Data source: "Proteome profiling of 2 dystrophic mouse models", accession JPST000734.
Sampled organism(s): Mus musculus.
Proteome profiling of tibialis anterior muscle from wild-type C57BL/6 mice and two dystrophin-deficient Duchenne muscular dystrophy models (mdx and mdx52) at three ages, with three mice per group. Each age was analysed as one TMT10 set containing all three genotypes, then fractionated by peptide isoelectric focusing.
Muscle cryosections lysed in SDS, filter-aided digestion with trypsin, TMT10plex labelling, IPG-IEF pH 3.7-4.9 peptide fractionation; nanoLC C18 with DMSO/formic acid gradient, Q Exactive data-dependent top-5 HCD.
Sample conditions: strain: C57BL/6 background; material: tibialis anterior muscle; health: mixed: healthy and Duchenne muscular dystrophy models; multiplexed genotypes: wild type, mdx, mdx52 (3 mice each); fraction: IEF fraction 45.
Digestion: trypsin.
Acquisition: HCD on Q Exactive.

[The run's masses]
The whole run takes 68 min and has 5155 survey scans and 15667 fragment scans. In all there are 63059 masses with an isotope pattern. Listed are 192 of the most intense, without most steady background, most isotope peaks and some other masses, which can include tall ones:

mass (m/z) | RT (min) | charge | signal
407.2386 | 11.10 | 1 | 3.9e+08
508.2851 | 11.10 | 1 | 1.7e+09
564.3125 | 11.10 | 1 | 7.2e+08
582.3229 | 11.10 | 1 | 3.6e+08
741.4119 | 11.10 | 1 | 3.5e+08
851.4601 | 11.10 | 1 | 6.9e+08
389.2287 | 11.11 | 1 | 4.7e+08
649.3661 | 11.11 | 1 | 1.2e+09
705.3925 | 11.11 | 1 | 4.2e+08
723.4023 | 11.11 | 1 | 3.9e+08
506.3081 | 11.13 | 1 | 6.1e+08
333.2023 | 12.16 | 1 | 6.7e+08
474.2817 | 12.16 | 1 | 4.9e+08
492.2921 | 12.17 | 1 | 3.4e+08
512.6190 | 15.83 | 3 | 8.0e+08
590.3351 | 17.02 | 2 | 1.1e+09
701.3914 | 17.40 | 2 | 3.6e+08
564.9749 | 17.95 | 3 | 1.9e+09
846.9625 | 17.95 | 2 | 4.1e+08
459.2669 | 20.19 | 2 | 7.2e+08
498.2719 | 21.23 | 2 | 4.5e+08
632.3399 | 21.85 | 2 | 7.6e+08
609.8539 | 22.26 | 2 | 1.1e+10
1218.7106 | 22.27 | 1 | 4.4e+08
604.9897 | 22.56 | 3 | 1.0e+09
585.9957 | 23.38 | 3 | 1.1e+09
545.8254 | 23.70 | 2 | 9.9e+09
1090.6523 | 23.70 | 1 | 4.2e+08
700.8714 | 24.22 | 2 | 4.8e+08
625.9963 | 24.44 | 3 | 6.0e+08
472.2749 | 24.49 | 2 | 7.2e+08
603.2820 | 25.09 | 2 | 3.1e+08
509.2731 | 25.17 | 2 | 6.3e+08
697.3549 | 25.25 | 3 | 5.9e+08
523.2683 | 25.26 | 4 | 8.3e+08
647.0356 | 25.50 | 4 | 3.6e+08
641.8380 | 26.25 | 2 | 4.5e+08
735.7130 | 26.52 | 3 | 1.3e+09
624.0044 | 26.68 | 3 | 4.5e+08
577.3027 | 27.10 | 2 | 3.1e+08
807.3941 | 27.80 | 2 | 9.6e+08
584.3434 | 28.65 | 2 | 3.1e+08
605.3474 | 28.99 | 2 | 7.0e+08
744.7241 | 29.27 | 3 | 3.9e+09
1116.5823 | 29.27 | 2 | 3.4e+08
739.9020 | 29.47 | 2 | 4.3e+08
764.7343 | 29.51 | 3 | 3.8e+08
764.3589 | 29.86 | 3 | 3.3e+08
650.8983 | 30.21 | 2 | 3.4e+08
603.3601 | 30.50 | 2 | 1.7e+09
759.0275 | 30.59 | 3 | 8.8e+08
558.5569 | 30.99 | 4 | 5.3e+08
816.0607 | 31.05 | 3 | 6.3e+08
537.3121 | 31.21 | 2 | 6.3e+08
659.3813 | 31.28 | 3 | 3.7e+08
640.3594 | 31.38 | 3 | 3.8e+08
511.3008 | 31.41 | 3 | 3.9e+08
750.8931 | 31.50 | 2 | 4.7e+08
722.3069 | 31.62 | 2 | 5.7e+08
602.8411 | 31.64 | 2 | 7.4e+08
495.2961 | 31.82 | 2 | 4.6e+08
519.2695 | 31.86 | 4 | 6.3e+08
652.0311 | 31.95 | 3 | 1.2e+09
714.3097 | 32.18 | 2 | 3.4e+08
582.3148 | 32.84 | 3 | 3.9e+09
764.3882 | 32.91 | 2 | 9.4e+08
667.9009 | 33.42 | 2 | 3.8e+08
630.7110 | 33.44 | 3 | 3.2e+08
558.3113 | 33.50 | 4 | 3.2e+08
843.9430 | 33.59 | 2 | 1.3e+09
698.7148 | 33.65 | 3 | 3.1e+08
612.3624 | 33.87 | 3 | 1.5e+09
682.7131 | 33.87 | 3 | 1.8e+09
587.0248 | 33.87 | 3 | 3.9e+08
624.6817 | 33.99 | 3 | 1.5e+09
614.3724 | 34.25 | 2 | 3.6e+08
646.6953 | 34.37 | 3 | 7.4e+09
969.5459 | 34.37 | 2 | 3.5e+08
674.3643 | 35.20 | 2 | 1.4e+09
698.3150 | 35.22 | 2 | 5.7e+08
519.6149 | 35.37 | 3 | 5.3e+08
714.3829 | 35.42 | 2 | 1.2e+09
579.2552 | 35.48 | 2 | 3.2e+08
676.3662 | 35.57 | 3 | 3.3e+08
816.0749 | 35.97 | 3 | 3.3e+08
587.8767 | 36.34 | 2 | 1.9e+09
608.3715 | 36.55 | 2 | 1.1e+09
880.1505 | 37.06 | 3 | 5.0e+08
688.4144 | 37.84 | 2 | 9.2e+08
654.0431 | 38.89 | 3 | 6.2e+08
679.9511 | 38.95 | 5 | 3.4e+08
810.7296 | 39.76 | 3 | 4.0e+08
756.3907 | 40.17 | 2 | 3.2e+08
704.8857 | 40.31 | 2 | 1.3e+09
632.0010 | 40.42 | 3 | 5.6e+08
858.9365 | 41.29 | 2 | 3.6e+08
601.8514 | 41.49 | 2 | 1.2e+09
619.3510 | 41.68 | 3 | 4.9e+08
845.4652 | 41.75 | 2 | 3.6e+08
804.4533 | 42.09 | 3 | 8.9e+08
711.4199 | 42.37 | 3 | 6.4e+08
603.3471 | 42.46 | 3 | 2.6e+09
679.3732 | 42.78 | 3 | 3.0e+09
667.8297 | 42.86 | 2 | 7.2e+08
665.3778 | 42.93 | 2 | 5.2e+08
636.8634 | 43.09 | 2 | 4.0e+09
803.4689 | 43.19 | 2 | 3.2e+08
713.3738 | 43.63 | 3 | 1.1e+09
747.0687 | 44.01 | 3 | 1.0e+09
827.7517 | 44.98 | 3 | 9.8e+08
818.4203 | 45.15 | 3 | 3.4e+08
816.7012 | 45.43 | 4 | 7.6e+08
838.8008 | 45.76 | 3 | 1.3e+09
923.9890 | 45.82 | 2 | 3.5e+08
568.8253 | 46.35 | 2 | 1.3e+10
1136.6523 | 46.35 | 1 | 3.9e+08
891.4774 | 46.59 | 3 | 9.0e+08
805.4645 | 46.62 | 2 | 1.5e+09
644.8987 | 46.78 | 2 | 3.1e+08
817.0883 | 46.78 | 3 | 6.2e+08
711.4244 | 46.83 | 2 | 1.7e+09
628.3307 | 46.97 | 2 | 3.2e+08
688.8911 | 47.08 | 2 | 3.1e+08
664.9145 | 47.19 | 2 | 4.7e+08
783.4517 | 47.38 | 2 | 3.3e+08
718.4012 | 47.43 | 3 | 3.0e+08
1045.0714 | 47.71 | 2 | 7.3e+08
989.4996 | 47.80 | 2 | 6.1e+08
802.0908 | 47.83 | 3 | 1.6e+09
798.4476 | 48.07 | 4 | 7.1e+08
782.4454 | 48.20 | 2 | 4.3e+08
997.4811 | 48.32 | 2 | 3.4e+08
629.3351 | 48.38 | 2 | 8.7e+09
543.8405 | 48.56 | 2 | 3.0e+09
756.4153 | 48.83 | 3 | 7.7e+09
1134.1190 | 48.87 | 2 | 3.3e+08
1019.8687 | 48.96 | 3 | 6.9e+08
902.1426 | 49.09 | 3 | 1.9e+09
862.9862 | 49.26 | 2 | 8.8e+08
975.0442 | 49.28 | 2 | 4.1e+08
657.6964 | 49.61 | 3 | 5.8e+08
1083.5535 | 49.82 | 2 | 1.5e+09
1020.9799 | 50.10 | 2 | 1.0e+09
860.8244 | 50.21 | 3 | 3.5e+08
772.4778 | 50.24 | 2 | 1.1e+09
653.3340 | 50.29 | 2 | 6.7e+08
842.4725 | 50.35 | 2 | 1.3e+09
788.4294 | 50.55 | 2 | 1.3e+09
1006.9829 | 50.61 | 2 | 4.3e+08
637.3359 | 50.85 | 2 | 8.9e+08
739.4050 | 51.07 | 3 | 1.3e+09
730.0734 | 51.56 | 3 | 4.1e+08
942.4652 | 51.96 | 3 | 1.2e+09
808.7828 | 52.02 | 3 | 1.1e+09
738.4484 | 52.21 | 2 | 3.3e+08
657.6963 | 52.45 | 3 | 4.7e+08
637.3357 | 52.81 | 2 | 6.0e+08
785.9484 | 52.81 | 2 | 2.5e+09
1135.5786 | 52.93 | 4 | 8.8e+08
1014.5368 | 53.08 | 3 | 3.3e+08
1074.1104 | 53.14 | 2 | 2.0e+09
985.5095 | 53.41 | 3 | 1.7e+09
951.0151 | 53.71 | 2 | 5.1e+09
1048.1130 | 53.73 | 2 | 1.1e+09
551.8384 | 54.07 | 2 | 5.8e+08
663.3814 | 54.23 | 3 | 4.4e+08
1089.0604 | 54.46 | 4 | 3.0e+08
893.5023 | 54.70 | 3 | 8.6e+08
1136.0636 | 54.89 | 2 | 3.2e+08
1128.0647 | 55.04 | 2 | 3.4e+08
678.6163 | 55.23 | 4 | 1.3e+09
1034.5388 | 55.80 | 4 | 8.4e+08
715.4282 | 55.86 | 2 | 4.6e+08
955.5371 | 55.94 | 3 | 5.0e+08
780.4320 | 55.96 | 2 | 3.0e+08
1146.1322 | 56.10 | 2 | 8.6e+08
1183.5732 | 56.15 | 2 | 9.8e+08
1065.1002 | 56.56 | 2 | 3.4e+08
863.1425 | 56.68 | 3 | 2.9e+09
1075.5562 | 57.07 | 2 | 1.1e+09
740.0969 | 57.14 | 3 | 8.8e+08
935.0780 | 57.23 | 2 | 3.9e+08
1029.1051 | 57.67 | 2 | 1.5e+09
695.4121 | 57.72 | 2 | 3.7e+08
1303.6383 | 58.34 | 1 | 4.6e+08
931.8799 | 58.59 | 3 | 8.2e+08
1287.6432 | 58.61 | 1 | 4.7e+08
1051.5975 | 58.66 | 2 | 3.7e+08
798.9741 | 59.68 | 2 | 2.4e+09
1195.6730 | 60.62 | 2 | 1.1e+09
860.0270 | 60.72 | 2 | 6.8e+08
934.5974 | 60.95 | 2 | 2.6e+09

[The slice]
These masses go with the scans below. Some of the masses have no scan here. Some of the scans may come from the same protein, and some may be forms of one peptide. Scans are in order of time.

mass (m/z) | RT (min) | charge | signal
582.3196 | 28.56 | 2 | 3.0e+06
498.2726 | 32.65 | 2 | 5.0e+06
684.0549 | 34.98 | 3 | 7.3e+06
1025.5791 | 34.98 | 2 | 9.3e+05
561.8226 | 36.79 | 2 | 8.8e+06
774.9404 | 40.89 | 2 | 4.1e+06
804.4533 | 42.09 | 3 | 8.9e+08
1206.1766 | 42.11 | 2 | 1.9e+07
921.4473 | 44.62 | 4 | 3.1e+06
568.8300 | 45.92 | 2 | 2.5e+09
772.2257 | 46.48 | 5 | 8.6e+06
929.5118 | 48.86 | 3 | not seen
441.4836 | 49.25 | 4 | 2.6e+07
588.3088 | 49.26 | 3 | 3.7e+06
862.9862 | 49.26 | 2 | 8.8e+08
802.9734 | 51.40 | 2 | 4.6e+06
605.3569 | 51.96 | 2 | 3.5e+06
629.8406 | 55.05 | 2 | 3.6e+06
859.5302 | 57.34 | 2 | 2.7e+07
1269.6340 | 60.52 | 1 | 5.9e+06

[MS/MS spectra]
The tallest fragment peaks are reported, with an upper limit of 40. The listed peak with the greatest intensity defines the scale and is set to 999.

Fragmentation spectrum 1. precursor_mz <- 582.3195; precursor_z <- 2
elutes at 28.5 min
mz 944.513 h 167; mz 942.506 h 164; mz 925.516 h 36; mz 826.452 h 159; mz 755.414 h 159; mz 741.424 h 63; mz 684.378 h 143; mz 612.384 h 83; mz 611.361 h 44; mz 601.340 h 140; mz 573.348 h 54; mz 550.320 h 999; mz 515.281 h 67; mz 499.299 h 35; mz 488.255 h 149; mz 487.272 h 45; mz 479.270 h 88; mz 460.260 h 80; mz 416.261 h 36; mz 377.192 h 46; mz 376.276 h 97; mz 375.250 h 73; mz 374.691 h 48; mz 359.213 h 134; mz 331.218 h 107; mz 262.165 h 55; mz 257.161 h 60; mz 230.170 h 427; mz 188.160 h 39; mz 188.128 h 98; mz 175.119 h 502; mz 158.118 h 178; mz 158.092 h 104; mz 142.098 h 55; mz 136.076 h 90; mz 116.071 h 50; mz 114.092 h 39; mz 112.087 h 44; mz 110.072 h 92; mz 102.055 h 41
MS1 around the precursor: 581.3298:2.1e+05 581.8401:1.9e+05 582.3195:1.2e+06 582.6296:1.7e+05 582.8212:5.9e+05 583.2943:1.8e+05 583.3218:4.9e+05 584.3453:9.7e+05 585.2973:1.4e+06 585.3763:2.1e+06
What each peak is: y1 +R = 175.119; y4 +AAV = 416.261; b1 +(tmt)-E = 359.213; b2 +E = 488.255; b3 +L = 601.340; y1-NH3 = 158.092; y2-NH3 = 257.161; y5-CH4SO = 499.299; y6-CH4SO = 612.384; y7-CH4SO = 741.424; b4-CH4SO = 684.378; b5-CH4SO = 755.414; b6-CH4SO = 826.452; b7-CH4SO = 925.516; a1 = 331.218; a2 = 460.260; a3 = 573.348; prec-CH4SO^2+ = 550.320; immonium E = 102.055; immonium R-NH3 = 112.087; intact tag = 230.170
Putative IDs:
* (tmt)-EELM(ox)AAVR 99%

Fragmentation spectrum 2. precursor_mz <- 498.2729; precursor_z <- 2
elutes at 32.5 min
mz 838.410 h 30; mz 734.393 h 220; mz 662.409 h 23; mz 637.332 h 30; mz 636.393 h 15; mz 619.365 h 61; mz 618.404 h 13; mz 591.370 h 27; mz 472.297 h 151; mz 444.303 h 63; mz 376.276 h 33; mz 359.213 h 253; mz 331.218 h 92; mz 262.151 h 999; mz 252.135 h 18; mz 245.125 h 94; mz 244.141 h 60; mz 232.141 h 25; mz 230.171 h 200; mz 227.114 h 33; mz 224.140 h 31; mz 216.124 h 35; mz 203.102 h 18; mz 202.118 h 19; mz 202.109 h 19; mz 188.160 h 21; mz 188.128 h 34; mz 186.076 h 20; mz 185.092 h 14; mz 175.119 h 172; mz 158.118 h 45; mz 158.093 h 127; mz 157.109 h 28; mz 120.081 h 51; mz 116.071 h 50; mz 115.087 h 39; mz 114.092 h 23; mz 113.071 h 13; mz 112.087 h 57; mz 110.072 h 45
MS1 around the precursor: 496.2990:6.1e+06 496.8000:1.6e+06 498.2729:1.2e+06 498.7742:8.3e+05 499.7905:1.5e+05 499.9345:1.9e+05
What each peak is: no assignments
Putative IDs: no peptide assigned

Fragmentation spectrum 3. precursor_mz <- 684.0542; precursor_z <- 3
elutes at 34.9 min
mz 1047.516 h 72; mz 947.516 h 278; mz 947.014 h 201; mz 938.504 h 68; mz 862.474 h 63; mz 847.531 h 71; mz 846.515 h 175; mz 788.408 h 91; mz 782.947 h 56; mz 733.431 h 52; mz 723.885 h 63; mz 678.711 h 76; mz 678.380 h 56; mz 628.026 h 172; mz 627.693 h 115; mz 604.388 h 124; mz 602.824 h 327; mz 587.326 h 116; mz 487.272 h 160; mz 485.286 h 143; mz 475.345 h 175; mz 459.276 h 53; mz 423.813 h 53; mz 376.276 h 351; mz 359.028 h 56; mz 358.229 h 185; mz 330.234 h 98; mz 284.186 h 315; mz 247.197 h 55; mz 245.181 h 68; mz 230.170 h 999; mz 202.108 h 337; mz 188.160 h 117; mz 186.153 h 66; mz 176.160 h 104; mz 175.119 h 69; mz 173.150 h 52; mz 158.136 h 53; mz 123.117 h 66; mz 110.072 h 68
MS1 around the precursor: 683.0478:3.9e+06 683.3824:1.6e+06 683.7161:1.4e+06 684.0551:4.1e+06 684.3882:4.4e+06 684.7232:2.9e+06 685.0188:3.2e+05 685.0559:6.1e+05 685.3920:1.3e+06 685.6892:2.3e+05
What each peak is: y1 +K(tmt) = 376.276; y2 +V = 475.345; y3 +E = 604.388; y4 +E = 733.431; y5 +L = 846.515; b1 +(tmt)-Q = 358.229; b2 +E = 487.272; b6^2+ = 602.824; b8^2+ +LE = 723.885; b9^2+ +E = 788.408; a1 = 330.234; a2 = 459.276; prec-NH3^3+ = 678.380; intact tag = 230.170; prec-NH3^3+ iso1 = 678.711
Putative IDs:
* (tmt)-QEMNK(tmt)DLEEVK(tmt) 99%

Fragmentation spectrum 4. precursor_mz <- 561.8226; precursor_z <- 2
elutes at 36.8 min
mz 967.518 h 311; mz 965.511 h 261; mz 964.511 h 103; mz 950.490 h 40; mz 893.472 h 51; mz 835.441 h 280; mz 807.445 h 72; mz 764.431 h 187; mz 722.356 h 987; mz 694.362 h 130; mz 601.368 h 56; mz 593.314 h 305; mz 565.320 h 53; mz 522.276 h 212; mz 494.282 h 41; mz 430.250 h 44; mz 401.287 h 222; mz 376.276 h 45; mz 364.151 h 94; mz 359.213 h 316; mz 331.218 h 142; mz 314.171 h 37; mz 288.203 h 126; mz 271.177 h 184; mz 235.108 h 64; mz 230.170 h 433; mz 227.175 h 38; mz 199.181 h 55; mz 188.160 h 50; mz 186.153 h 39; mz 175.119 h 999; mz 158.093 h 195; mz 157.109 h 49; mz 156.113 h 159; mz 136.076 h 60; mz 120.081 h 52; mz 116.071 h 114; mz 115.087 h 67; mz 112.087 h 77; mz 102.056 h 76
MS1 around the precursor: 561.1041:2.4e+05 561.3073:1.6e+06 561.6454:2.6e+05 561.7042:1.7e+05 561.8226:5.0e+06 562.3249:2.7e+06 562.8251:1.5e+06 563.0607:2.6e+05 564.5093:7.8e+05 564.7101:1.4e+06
What each peak is: y1 +R = 175.119; y2 +I = 288.203; y3 +I = 401.287; y5 +AE = 601.368; y6 +Y = 764.431; b1 +(tmt)-E = 359.213; b2 +Y = 522.276; b3 +A = 593.314; b4 +E = 722.356; b5 +I = 835.441; y1-H2O = 157.109; y1-NH3 = 158.093; y2-NH3 = 271.177; a1 = 331.218; a2 = 494.282; a3 = 565.320; a4 = 694.362; a5 = 807.445; int II-CO = 199.181; int II = 227.175; int YA = 235.108; int AEI = 314.171; int YAE = 364.151; immonium E = 102.056; immonium R-NH3 = 112.087; immonium Y = 136.076; intact tag = 230.170
Putative IDs:
* (tmt)-EYAEIIR 50%
* (tmt)-EYAELLR 50%

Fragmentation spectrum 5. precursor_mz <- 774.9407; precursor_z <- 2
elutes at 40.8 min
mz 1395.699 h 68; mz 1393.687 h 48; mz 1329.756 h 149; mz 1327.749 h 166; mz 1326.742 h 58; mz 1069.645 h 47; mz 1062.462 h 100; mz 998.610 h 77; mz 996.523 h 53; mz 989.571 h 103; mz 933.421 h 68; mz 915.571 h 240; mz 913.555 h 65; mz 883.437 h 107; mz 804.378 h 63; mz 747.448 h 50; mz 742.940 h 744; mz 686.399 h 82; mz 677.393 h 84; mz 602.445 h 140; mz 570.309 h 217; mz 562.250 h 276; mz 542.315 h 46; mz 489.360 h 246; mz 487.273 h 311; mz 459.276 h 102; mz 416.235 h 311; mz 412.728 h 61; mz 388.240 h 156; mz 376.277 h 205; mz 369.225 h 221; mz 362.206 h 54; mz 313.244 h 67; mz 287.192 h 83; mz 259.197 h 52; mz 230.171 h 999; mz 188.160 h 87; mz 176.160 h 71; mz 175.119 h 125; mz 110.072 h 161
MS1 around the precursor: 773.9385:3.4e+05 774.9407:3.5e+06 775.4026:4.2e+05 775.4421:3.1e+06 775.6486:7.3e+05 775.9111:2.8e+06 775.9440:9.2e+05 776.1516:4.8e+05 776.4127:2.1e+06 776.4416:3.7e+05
What each peak is: y2 +K(tmt)L = 489.360; y3 +L = 602.445; y6 +PSE = 915.571; b1 +(tmt)-G = 287.192; b2 +E = 416.235; b3 +A = 487.273; y7-CH4SO = 998.610; y8-CH4SO = 1069.645; b4-CH4SO = 570.309; b7-CH4SO = 883.437; b8-CH4SO = 996.523; a1 = 259.197; a2 = 388.240; a3 = 459.276; prec-CH4SO^2+ = 742.940; intact tag = 230.171
Putative IDs:
* (tmt)-GEAM(ox)PSELK(tmt)L 99%

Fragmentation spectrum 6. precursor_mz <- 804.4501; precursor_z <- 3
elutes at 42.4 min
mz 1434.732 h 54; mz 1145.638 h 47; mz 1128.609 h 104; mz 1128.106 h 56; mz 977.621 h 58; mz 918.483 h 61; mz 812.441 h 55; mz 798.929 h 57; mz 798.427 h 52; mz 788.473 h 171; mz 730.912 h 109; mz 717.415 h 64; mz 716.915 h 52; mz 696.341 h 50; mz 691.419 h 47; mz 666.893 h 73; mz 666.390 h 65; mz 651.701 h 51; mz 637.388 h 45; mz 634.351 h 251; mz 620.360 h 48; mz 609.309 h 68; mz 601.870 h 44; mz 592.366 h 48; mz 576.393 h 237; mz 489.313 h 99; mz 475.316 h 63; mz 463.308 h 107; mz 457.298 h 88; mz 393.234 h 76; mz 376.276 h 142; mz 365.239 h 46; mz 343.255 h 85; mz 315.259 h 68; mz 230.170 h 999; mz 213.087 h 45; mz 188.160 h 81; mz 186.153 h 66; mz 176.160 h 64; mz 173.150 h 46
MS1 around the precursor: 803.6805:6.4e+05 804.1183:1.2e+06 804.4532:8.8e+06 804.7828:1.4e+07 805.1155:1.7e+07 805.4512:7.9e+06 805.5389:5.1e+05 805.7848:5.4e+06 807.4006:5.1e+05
What each peak is: y1 +K(tmt) = 376.276; y2 +S = 463.308; y3 +L = 576.393; y4 +D = 691.419; y5 +P = 788.473; y10 = 1434.732; b1 +(tmt)-L = 343.255; b2 +N = 457.298; b3 +Y = 620.360; b4 +K(tmt) = 977.621; b4^2+ = 489.313; b6^2+ +PQ = 601.870; b7^2+ +E = 666.390; b8^2+ +E = 730.912; b9^2+ +Y = 812.441; b11^2+ +PD = 918.483; a1 = 315.259; a3 = 592.366; intact tag = 230.170; b7^2+ iso1 = 666.893
Putative IDs:
* (tmt)-LNYK(tmt)PQEEYPDLSK(tmt) 99%

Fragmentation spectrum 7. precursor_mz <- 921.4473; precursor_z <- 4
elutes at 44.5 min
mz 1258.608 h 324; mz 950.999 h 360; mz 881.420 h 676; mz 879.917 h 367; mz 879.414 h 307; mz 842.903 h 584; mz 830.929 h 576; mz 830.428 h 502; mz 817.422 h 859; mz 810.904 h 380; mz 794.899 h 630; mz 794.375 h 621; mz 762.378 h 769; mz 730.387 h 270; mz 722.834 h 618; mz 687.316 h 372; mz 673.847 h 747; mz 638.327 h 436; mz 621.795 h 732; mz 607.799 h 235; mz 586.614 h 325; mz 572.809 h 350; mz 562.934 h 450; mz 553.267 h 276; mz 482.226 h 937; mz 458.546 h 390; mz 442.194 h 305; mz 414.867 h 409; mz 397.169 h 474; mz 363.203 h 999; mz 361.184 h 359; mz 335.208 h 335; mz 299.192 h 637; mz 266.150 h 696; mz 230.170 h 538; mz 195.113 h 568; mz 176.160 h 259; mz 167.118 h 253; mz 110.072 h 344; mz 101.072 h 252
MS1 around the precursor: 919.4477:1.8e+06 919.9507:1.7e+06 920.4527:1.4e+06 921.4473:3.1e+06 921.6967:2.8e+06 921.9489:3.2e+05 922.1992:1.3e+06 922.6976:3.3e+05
What each peak is: y7 = 881.420; y14^2+ = 794.375; y15^2+ +P = 842.903; b1 +(tmt)-S(ph) = 397.169; b4^2+ +PAR = 361.184; b8^2+ = 553.267; b9^2+ +H = 621.795; b9^3+ = 414.867; b10^2+ +M = 687.316; b10^3+ = 458.546; b11^2+ +A = 722.834; b11^3+ = 482.226; b13^3+ +IE = 562.934; b14^2+ +A = 879.414; b14^3+ = 586.614; y7-CH4SO = 817.422; y11-CH4SO = 1258.608; y14-CH4SO^2+ = 762.378; y15-CH4SO^2+ = 810.904; b9-H3PO4^2+ = 572.809; b10-H3PO4^2+ = 638.327; b11-H3PO4^2+ = 673.847; b12-H3PO4^2+ = 730.387; b14-H3PO4^2+ = 830.428; b16-H3PO4^2+ = 950.999; int PP-CO = 167.118; int PP = 195.113; int PPA = 266.150; int PPPA = 363.203; int PSQE = 442.194; immonium Q = 101.072; immonium H = 110.072; intact tag = 230.170; b14-H3PO4^2+ iso1 = 830.929; b14^2+ iso1 = 879.917
Putative IDs:
* (tmt)-S(ph)PARPASEHMAIEALQPPPAPSQEPEVAM(ox)YR 85%

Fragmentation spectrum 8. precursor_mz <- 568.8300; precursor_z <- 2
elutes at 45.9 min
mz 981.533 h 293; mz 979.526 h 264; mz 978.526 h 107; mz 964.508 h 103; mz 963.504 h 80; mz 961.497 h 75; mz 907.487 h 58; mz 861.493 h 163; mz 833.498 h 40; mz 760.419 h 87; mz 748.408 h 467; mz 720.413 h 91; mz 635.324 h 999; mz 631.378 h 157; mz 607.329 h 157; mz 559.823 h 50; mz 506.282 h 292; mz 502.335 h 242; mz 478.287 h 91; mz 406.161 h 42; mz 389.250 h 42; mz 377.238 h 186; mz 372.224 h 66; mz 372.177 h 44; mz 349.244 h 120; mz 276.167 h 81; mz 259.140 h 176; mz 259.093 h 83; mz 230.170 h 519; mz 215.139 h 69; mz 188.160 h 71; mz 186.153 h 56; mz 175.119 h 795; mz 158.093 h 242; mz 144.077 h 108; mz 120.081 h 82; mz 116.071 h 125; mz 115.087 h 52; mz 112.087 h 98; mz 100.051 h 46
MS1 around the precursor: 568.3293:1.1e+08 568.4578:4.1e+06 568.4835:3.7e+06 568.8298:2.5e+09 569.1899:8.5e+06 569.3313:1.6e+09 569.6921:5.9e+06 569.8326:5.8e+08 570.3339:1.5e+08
What each peak is: y1 +R = 175.119; y2 +T = 276.167; y3 +L = 389.250; y4 +I = 502.335; y5 +E = 631.378; y6 +E = 760.419; b1 +(tmt)-F = 377.238; b2 +E = 506.282; b3 +E = 635.324; b4 +I = 748.408; b5 +L = 861.493; y1-NH3 = 158.093; y2-NH3 = 259.140; y3-NH3 = 372.224; a1 = 349.244; a2 = 478.287; a3 = 607.329; a4 = 720.413; a5 = 833.498; prec-H2O^2+ = 559.823; int LT = 215.139; int EE = 259.093; int EEI = 372.177; immonium R-NH3 = 112.087; immonium F = 120.081; intact tag = 230.170
Putative IDs:
* (tmt)-FEEILTR 99%

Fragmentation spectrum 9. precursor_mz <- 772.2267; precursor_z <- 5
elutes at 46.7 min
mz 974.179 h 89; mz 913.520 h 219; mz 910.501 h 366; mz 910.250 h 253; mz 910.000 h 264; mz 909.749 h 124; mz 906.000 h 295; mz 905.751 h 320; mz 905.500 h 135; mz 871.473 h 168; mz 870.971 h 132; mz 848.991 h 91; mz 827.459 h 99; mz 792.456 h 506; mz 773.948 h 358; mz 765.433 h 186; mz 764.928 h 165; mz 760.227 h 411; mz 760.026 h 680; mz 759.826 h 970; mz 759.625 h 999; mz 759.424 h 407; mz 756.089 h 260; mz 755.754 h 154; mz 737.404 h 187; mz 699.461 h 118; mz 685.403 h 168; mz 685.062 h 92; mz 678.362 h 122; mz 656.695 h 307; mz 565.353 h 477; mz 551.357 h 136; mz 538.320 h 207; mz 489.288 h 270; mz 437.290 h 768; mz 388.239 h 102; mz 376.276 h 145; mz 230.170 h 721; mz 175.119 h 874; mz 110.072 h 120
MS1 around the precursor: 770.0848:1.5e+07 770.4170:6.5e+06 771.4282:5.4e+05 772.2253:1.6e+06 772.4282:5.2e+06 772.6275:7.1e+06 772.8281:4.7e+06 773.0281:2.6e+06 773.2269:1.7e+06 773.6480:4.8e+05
What each peak is: y1 +R = 175.119; y5^2+ = 437.290; y7^2+ +SD = 538.320; b2 +(tmt)-GT = 388.239; b3 +T = 489.288; b5 +PV = 685.403; b7^2+ +SK(tmt) = 565.353; b11^2+ = 792.456; b12^2+ +I = 848.991; b13^2+ +E = 913.520; b15^3+ +AR = 685.062; b17^3+ +PD = 755.754; prec-CH4SO^5+ = 759.424; int DLK(tmt)L = 699.461; intact tag = 230.170; b17^3+ iso1 = 756.089; prec-CH4SO^5+ iso1 = 759.625; prec-CH4SO^5+ iso2 = 759.826; prec-CH4SO^5+ iso3 = 760.026
Putative IDs:
* (tmt)-GTTPVSK(tmt)PLEDIEARPDM(ox)QLESDLK(tmt)LDR 90%

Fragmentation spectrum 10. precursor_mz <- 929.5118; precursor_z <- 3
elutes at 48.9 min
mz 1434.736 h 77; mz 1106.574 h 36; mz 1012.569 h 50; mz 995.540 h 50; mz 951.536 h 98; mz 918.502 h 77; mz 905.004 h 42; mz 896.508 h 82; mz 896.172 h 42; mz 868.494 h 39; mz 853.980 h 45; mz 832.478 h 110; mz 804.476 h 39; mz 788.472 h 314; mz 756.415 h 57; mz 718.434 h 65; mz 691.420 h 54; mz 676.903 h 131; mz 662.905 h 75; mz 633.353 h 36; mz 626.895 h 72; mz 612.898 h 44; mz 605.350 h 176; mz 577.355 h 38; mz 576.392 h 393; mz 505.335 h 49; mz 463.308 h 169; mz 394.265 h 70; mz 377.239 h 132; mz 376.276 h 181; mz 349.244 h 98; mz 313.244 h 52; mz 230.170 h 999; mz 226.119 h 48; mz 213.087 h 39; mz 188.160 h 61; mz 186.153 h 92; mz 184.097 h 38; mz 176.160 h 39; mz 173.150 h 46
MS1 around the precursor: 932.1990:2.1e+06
Against scan 6, this peptide measures about 375.19 Da heavier. Recurring here: that scan's y1, y2, y3, y4, y5 and y10. Moved by the same mass, divided by the ion's charge: scan 6's b1 to 718.434 (b3 here), b2 to 832.478 (b4 here), b3 to 995.540 (b5 here), b4^2+ to 676.903 (b6^2+ here), b7^2+ to 853.980 (b9^2+ here).
What each peak is: y1 +K(tmt) = 376.276; y2 +S = 463.308; y3 +L = 576.392; y4 +D = 691.420; y5 +P = 788.472; y6 +Y = 951.536; y10 = 1434.736; b1 +(tmt)-F = 377.239; b2 +K(succ) = 605.350; b3 +L = 718.434; b4 +N = 832.478; b5 +Y = 995.540; b6^2+ +K(tmt) = 676.903; b9^2+ +PQE = 853.980; b10^2+ +E = 918.502; a1 = 349.244; a2 = 577.355; int PD = 213.087; int PQ = 226.119; intact tag = 230.170
Putative IDs:
* (tmt)-FK(succ)LNYK(tmt)PQEEYPDLSK(tmt) 90%

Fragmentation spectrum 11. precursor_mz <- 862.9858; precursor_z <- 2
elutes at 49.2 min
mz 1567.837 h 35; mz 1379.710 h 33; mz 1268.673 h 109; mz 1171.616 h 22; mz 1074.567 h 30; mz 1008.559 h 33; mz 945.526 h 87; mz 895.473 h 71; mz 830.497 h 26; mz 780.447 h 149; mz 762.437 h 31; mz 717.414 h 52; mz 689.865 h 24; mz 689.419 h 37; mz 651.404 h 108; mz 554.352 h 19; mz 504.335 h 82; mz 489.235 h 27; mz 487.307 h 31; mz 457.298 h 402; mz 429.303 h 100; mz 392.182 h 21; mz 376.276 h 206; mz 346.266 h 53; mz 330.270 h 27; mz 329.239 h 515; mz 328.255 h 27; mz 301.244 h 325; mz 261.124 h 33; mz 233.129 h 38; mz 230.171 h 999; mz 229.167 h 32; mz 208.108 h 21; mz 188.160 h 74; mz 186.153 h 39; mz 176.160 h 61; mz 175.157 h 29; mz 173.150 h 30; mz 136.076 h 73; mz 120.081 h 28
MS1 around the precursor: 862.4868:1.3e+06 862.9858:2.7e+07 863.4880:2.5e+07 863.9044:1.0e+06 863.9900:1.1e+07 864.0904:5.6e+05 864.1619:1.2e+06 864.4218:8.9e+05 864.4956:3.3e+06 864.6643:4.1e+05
What each peak is: y1 +K(tmt) = 376.276; y2 +Q = 504.335; y3 +F = 651.404; y4 +E = 780.447; y5 +D = 895.473; y6 +L = 1008.559; y7 +Y = 1171.616; y8 +P = 1268.673; b1 +(tmt)-V = 329.239; b2 +Q = 457.298; b3 +P = 554.352; b4 +Y = 717.414; b5 +L = 830.497; b6 +D = 945.526; b7 +E = 1074.567; y2-NH3 = 487.307; y4-H2O = 762.437; y9-NH3 = 1379.710; y9-H2O^2+ = 689.865; a1 = 301.244; a2 = 429.303; a4 = 689.419; int PY-CO = 233.129; int PY = 261.124; int YLD = 392.182; int PYLD = 489.235; immonium F = 120.081; immonium Y = 136.076; intact tag = 230.171
Putative IDs:
* (tmt)-VQPYLDEFQK(tmt) 99%

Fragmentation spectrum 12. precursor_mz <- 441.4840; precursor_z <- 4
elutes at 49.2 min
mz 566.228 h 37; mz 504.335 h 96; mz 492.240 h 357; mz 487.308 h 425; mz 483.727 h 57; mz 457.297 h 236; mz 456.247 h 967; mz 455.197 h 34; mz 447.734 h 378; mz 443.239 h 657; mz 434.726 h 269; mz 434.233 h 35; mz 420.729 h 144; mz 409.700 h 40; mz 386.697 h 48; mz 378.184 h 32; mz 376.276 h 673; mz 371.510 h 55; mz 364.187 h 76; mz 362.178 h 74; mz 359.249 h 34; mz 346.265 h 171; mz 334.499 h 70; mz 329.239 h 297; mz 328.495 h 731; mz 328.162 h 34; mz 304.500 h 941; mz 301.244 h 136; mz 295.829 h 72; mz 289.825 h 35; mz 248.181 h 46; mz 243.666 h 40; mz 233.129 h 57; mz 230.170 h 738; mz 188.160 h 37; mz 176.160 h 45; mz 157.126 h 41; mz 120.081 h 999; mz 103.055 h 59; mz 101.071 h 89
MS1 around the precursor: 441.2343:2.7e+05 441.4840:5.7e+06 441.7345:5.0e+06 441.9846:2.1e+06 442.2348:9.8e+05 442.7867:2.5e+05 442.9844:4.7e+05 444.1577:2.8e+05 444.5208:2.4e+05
Relative to scan 11, the neutral mass is about 37.95 Da heavier. Shared peaks include that scan's b1, b2, y1 and y2.
What each peak is: y1 +K(tmt) = 376.276; y2 +Q = 504.335; y4^2+ +E(ca)F = 409.700; b1 +(tmt)-V = 329.239; b2 +Q = 457.297; y1-NH3 = 359.249; y2-NH3 = 487.308; a1 = 301.244; immonium Q = 101.071; immonium F = 120.081; intact tag = 230.170
Putative IDs:
* (tmt)-VQPYLDEFQK(tmt) with a calcium ion in place of two protons (+37.947 Da) (unlocalised) 90%

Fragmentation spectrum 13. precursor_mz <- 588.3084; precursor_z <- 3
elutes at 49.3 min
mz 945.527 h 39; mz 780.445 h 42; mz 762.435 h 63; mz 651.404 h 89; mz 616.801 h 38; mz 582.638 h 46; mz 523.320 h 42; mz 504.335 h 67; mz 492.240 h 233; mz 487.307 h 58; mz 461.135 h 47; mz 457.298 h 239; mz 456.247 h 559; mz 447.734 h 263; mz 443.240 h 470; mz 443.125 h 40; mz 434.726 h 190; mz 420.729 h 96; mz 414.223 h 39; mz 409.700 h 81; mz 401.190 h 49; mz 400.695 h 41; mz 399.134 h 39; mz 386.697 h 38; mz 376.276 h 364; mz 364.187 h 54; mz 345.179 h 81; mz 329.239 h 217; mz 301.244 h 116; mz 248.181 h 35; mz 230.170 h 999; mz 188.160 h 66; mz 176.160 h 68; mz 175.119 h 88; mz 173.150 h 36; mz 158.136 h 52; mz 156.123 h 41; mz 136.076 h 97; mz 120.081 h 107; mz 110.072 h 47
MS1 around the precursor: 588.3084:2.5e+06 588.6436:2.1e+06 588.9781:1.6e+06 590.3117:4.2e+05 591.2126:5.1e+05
Same neutral mass as scan 12, in a different charge state and at about the same time. A modification may sit on another residue here, which would move the fragments between the two sites. Shared peaks include scan 12's b1, b2, y1 and y2.
What each peak is: y1 +K(tmt) = 376.276; y2 +Q = 504.335; y3 +F = 651.404; y4 +E = 780.445; b1 +(tmt)-V = 329.239; b2 +Q = 457.298; y2-NH3 = 487.307; y4-H2O = 762.435; a1 = 301.244; prec-NH3^3+ = 582.638; immonium F = 120.081; immonium Y = 136.076; intact tag = 230.170
Putative IDs:
* (tmt)-VQPYLDEFQK(tmt) plus a calcium ion in place of two protons (+37.947 Da), site not determined 90%

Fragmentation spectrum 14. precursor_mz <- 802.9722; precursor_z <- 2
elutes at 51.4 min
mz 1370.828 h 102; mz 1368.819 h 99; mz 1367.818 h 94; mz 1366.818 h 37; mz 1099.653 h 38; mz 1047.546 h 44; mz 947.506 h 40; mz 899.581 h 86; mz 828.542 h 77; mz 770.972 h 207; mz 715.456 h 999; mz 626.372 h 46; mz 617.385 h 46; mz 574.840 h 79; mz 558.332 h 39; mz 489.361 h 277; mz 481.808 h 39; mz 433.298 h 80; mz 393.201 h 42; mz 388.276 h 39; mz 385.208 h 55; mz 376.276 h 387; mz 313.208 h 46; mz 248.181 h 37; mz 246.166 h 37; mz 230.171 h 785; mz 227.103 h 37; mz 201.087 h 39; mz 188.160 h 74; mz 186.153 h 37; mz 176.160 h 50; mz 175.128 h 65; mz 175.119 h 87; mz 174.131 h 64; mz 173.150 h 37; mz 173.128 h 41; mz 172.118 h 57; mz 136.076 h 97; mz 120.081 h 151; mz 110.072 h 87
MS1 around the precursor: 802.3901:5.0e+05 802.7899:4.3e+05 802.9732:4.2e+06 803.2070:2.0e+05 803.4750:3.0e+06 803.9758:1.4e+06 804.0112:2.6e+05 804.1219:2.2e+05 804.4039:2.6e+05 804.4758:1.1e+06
What each peak is: y1 +K(tmt) = 376.276; y2 +L = 489.361; y4 +PE = 715.456; y5 +I = 828.542; y6 +A = 899.581; y8 +AE = 1099.653; b1 +(tmt)-M(diox) = 393.201; int IAEA = 385.208; intact tag = 230.171
Putative IDs:
* (tmt)-M(diox)IAEAIPELK(tmt) 90%

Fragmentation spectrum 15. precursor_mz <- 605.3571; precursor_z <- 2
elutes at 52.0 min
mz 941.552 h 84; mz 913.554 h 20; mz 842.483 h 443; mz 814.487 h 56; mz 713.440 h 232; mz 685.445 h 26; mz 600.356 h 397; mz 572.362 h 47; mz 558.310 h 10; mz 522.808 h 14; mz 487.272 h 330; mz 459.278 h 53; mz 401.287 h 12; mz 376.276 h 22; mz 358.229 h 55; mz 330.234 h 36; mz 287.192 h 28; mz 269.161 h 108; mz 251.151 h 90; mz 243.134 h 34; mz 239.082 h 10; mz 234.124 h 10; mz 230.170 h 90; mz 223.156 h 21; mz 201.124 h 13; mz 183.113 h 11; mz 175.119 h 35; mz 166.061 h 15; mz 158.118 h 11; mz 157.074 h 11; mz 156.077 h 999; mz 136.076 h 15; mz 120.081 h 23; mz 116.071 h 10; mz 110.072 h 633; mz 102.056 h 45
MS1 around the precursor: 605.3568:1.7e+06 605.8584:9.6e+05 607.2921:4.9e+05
What each peak is: y1 +H = 156.077; y2 +L = 269.161; b1 +(tmt)-G = 287.192; b2 +A = 358.229; b3 +E = 487.272; b4 +I = 600.356; b5 +L = 713.440; b6 +E = 842.483; b7 +V = 941.552; y2-H2O = 251.151; a2 = 330.234; a3 = 459.278; a4 = 572.362; a5 = 685.445; a6 = 814.487; a7 = 913.554; int EI = 243.134; immonium E = 102.056; immonium H = 110.072; intact tag = 230.170
Putative IDs:
* (tmt)-GAEILEVLH 99%

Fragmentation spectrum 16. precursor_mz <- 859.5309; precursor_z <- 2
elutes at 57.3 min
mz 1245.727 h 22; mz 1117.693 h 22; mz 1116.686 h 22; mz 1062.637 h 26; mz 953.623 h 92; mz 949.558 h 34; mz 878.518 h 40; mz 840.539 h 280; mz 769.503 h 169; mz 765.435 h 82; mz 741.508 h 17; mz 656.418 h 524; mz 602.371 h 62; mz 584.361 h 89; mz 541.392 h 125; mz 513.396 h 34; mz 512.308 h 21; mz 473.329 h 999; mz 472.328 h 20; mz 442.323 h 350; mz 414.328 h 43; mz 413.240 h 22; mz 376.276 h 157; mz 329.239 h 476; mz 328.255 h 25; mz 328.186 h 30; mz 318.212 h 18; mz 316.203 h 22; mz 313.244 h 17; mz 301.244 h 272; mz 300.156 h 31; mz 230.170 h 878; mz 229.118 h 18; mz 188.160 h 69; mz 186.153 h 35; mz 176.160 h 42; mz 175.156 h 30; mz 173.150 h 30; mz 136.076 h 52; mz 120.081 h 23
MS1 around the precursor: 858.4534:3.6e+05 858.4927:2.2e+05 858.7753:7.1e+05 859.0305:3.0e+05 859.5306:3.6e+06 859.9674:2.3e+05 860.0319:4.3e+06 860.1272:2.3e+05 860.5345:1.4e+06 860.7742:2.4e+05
What each peak is: y1 +K(tmt) = 376.276; y2 +P = 473.329; y3 +E = 602.371; y4 +Y = 765.435; y5 +I = 878.518; y6 +A = 949.558; y7 +L = 1062.637; b1 +(tmt)-V = 329.239; b2 +L = 442.323; b3 +V = 541.392; b4 +D = 656.418; b5 +L = 769.503; b6 +A = 840.539; b7 +I = 953.623; b8 +Y = 1116.686; b9 +E = 1245.727; y3-H2O = 584.361; a1 = 301.244; a2 = 414.328; a3 = 513.396; a5 = 741.508; int DL = 229.118; int DLA = 300.156; int LVD = 328.186; int DLAI = 413.240; immonium Y = 136.076; intact tag = 230.170; b8 iso1 = 1117.693
Putative IDs:
* (tmt)-VLVDLAIYEPK(tmt) 99%

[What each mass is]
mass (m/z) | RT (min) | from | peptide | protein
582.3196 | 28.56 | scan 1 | (tmt)-EELM(ox)AAVR | Psmd6
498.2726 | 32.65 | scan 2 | unknown | -
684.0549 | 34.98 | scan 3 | (tmt)-QEMNK(tmt)DLEEVK(tmt) | Apoa1
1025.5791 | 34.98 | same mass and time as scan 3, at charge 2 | (tmt)-QEMNK(tmt)DLEEVK(tmt) | Apoa1
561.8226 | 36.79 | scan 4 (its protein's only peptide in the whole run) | (tmt)-EYAEIIR (I or L uncertain) | Ube2r2 (or a close relative) (rests on one peptide)
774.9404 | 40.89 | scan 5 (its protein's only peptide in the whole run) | (tmt)-GEAM(ox)PSELK(tmt)L | Grhpr (rests on one peptide)
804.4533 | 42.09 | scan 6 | (tmt)-LNYK(tmt)PQEEYPDLSK(tmt) | Ckm
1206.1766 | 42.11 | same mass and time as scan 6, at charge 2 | (tmt)-LNYK(tmt)PQEEYPDLSK(tmt) | Ckm
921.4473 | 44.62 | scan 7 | (tmt)-S(ph)PARPASEHMAIEALQPPPAPSQEPEVAM(ox)YR | Jph2
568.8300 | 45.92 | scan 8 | (tmt)-FEEILTR | Ckm
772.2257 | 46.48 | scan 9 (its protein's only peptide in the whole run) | (tmt)-GTTPVSK(tmt)PLEDIEARPDM(ox)QLESDLK(tmt)LDR | Svil (rests on one peptide)
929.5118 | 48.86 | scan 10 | (tmt)-FK(succ)LNYK(tmt)PQEEYPDLSK(tmt) | Ckm
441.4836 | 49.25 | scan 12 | (tmt)-VQPYLDEFQK(tmt) with a calcium ion in place of two protons (+37.947 Da) (unlocalised) | Apoa1
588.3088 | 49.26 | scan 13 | (tmt)-VQPYLDEFQK(tmt) + a calcium ion in place of two protons (+37.947 Da) (site open) | Apoa1
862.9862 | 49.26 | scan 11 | (tmt)-VQPYLDEFQK(tmt) | Apoa1
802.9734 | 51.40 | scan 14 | (tmt)-M(diox)IAEAIPELK(tmt) | Mdh2
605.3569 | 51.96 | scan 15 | (tmt)-GAEILEVLH | Psmd6
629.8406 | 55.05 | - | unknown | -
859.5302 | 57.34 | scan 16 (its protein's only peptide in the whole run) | (tmt)-VLVDLAIYEPK(tmt) | Mrpl20 (rests on one peptide)
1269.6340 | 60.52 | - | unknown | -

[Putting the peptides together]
- Scans 1 and 15: 2 peptides of 26S proteasome non-ATPase regulatory subunit 6 (Psmd6, Q99JI4). These scans cover residues 39-46 and 243-251 of its 389 residues.
- Scans 3, 11, 12 and 13: 2 peptides of Apolipoprotein A-I (Apoa1, Q00623). These scans cover residues 107-117 and 120-129 of its 264 residues.
- Scans 6, 8 and 10: 3 peptides of Creatine kinase M-type (Ckm, P07310). These scans cover residues 10-25 and 308-314 of its 381 residues.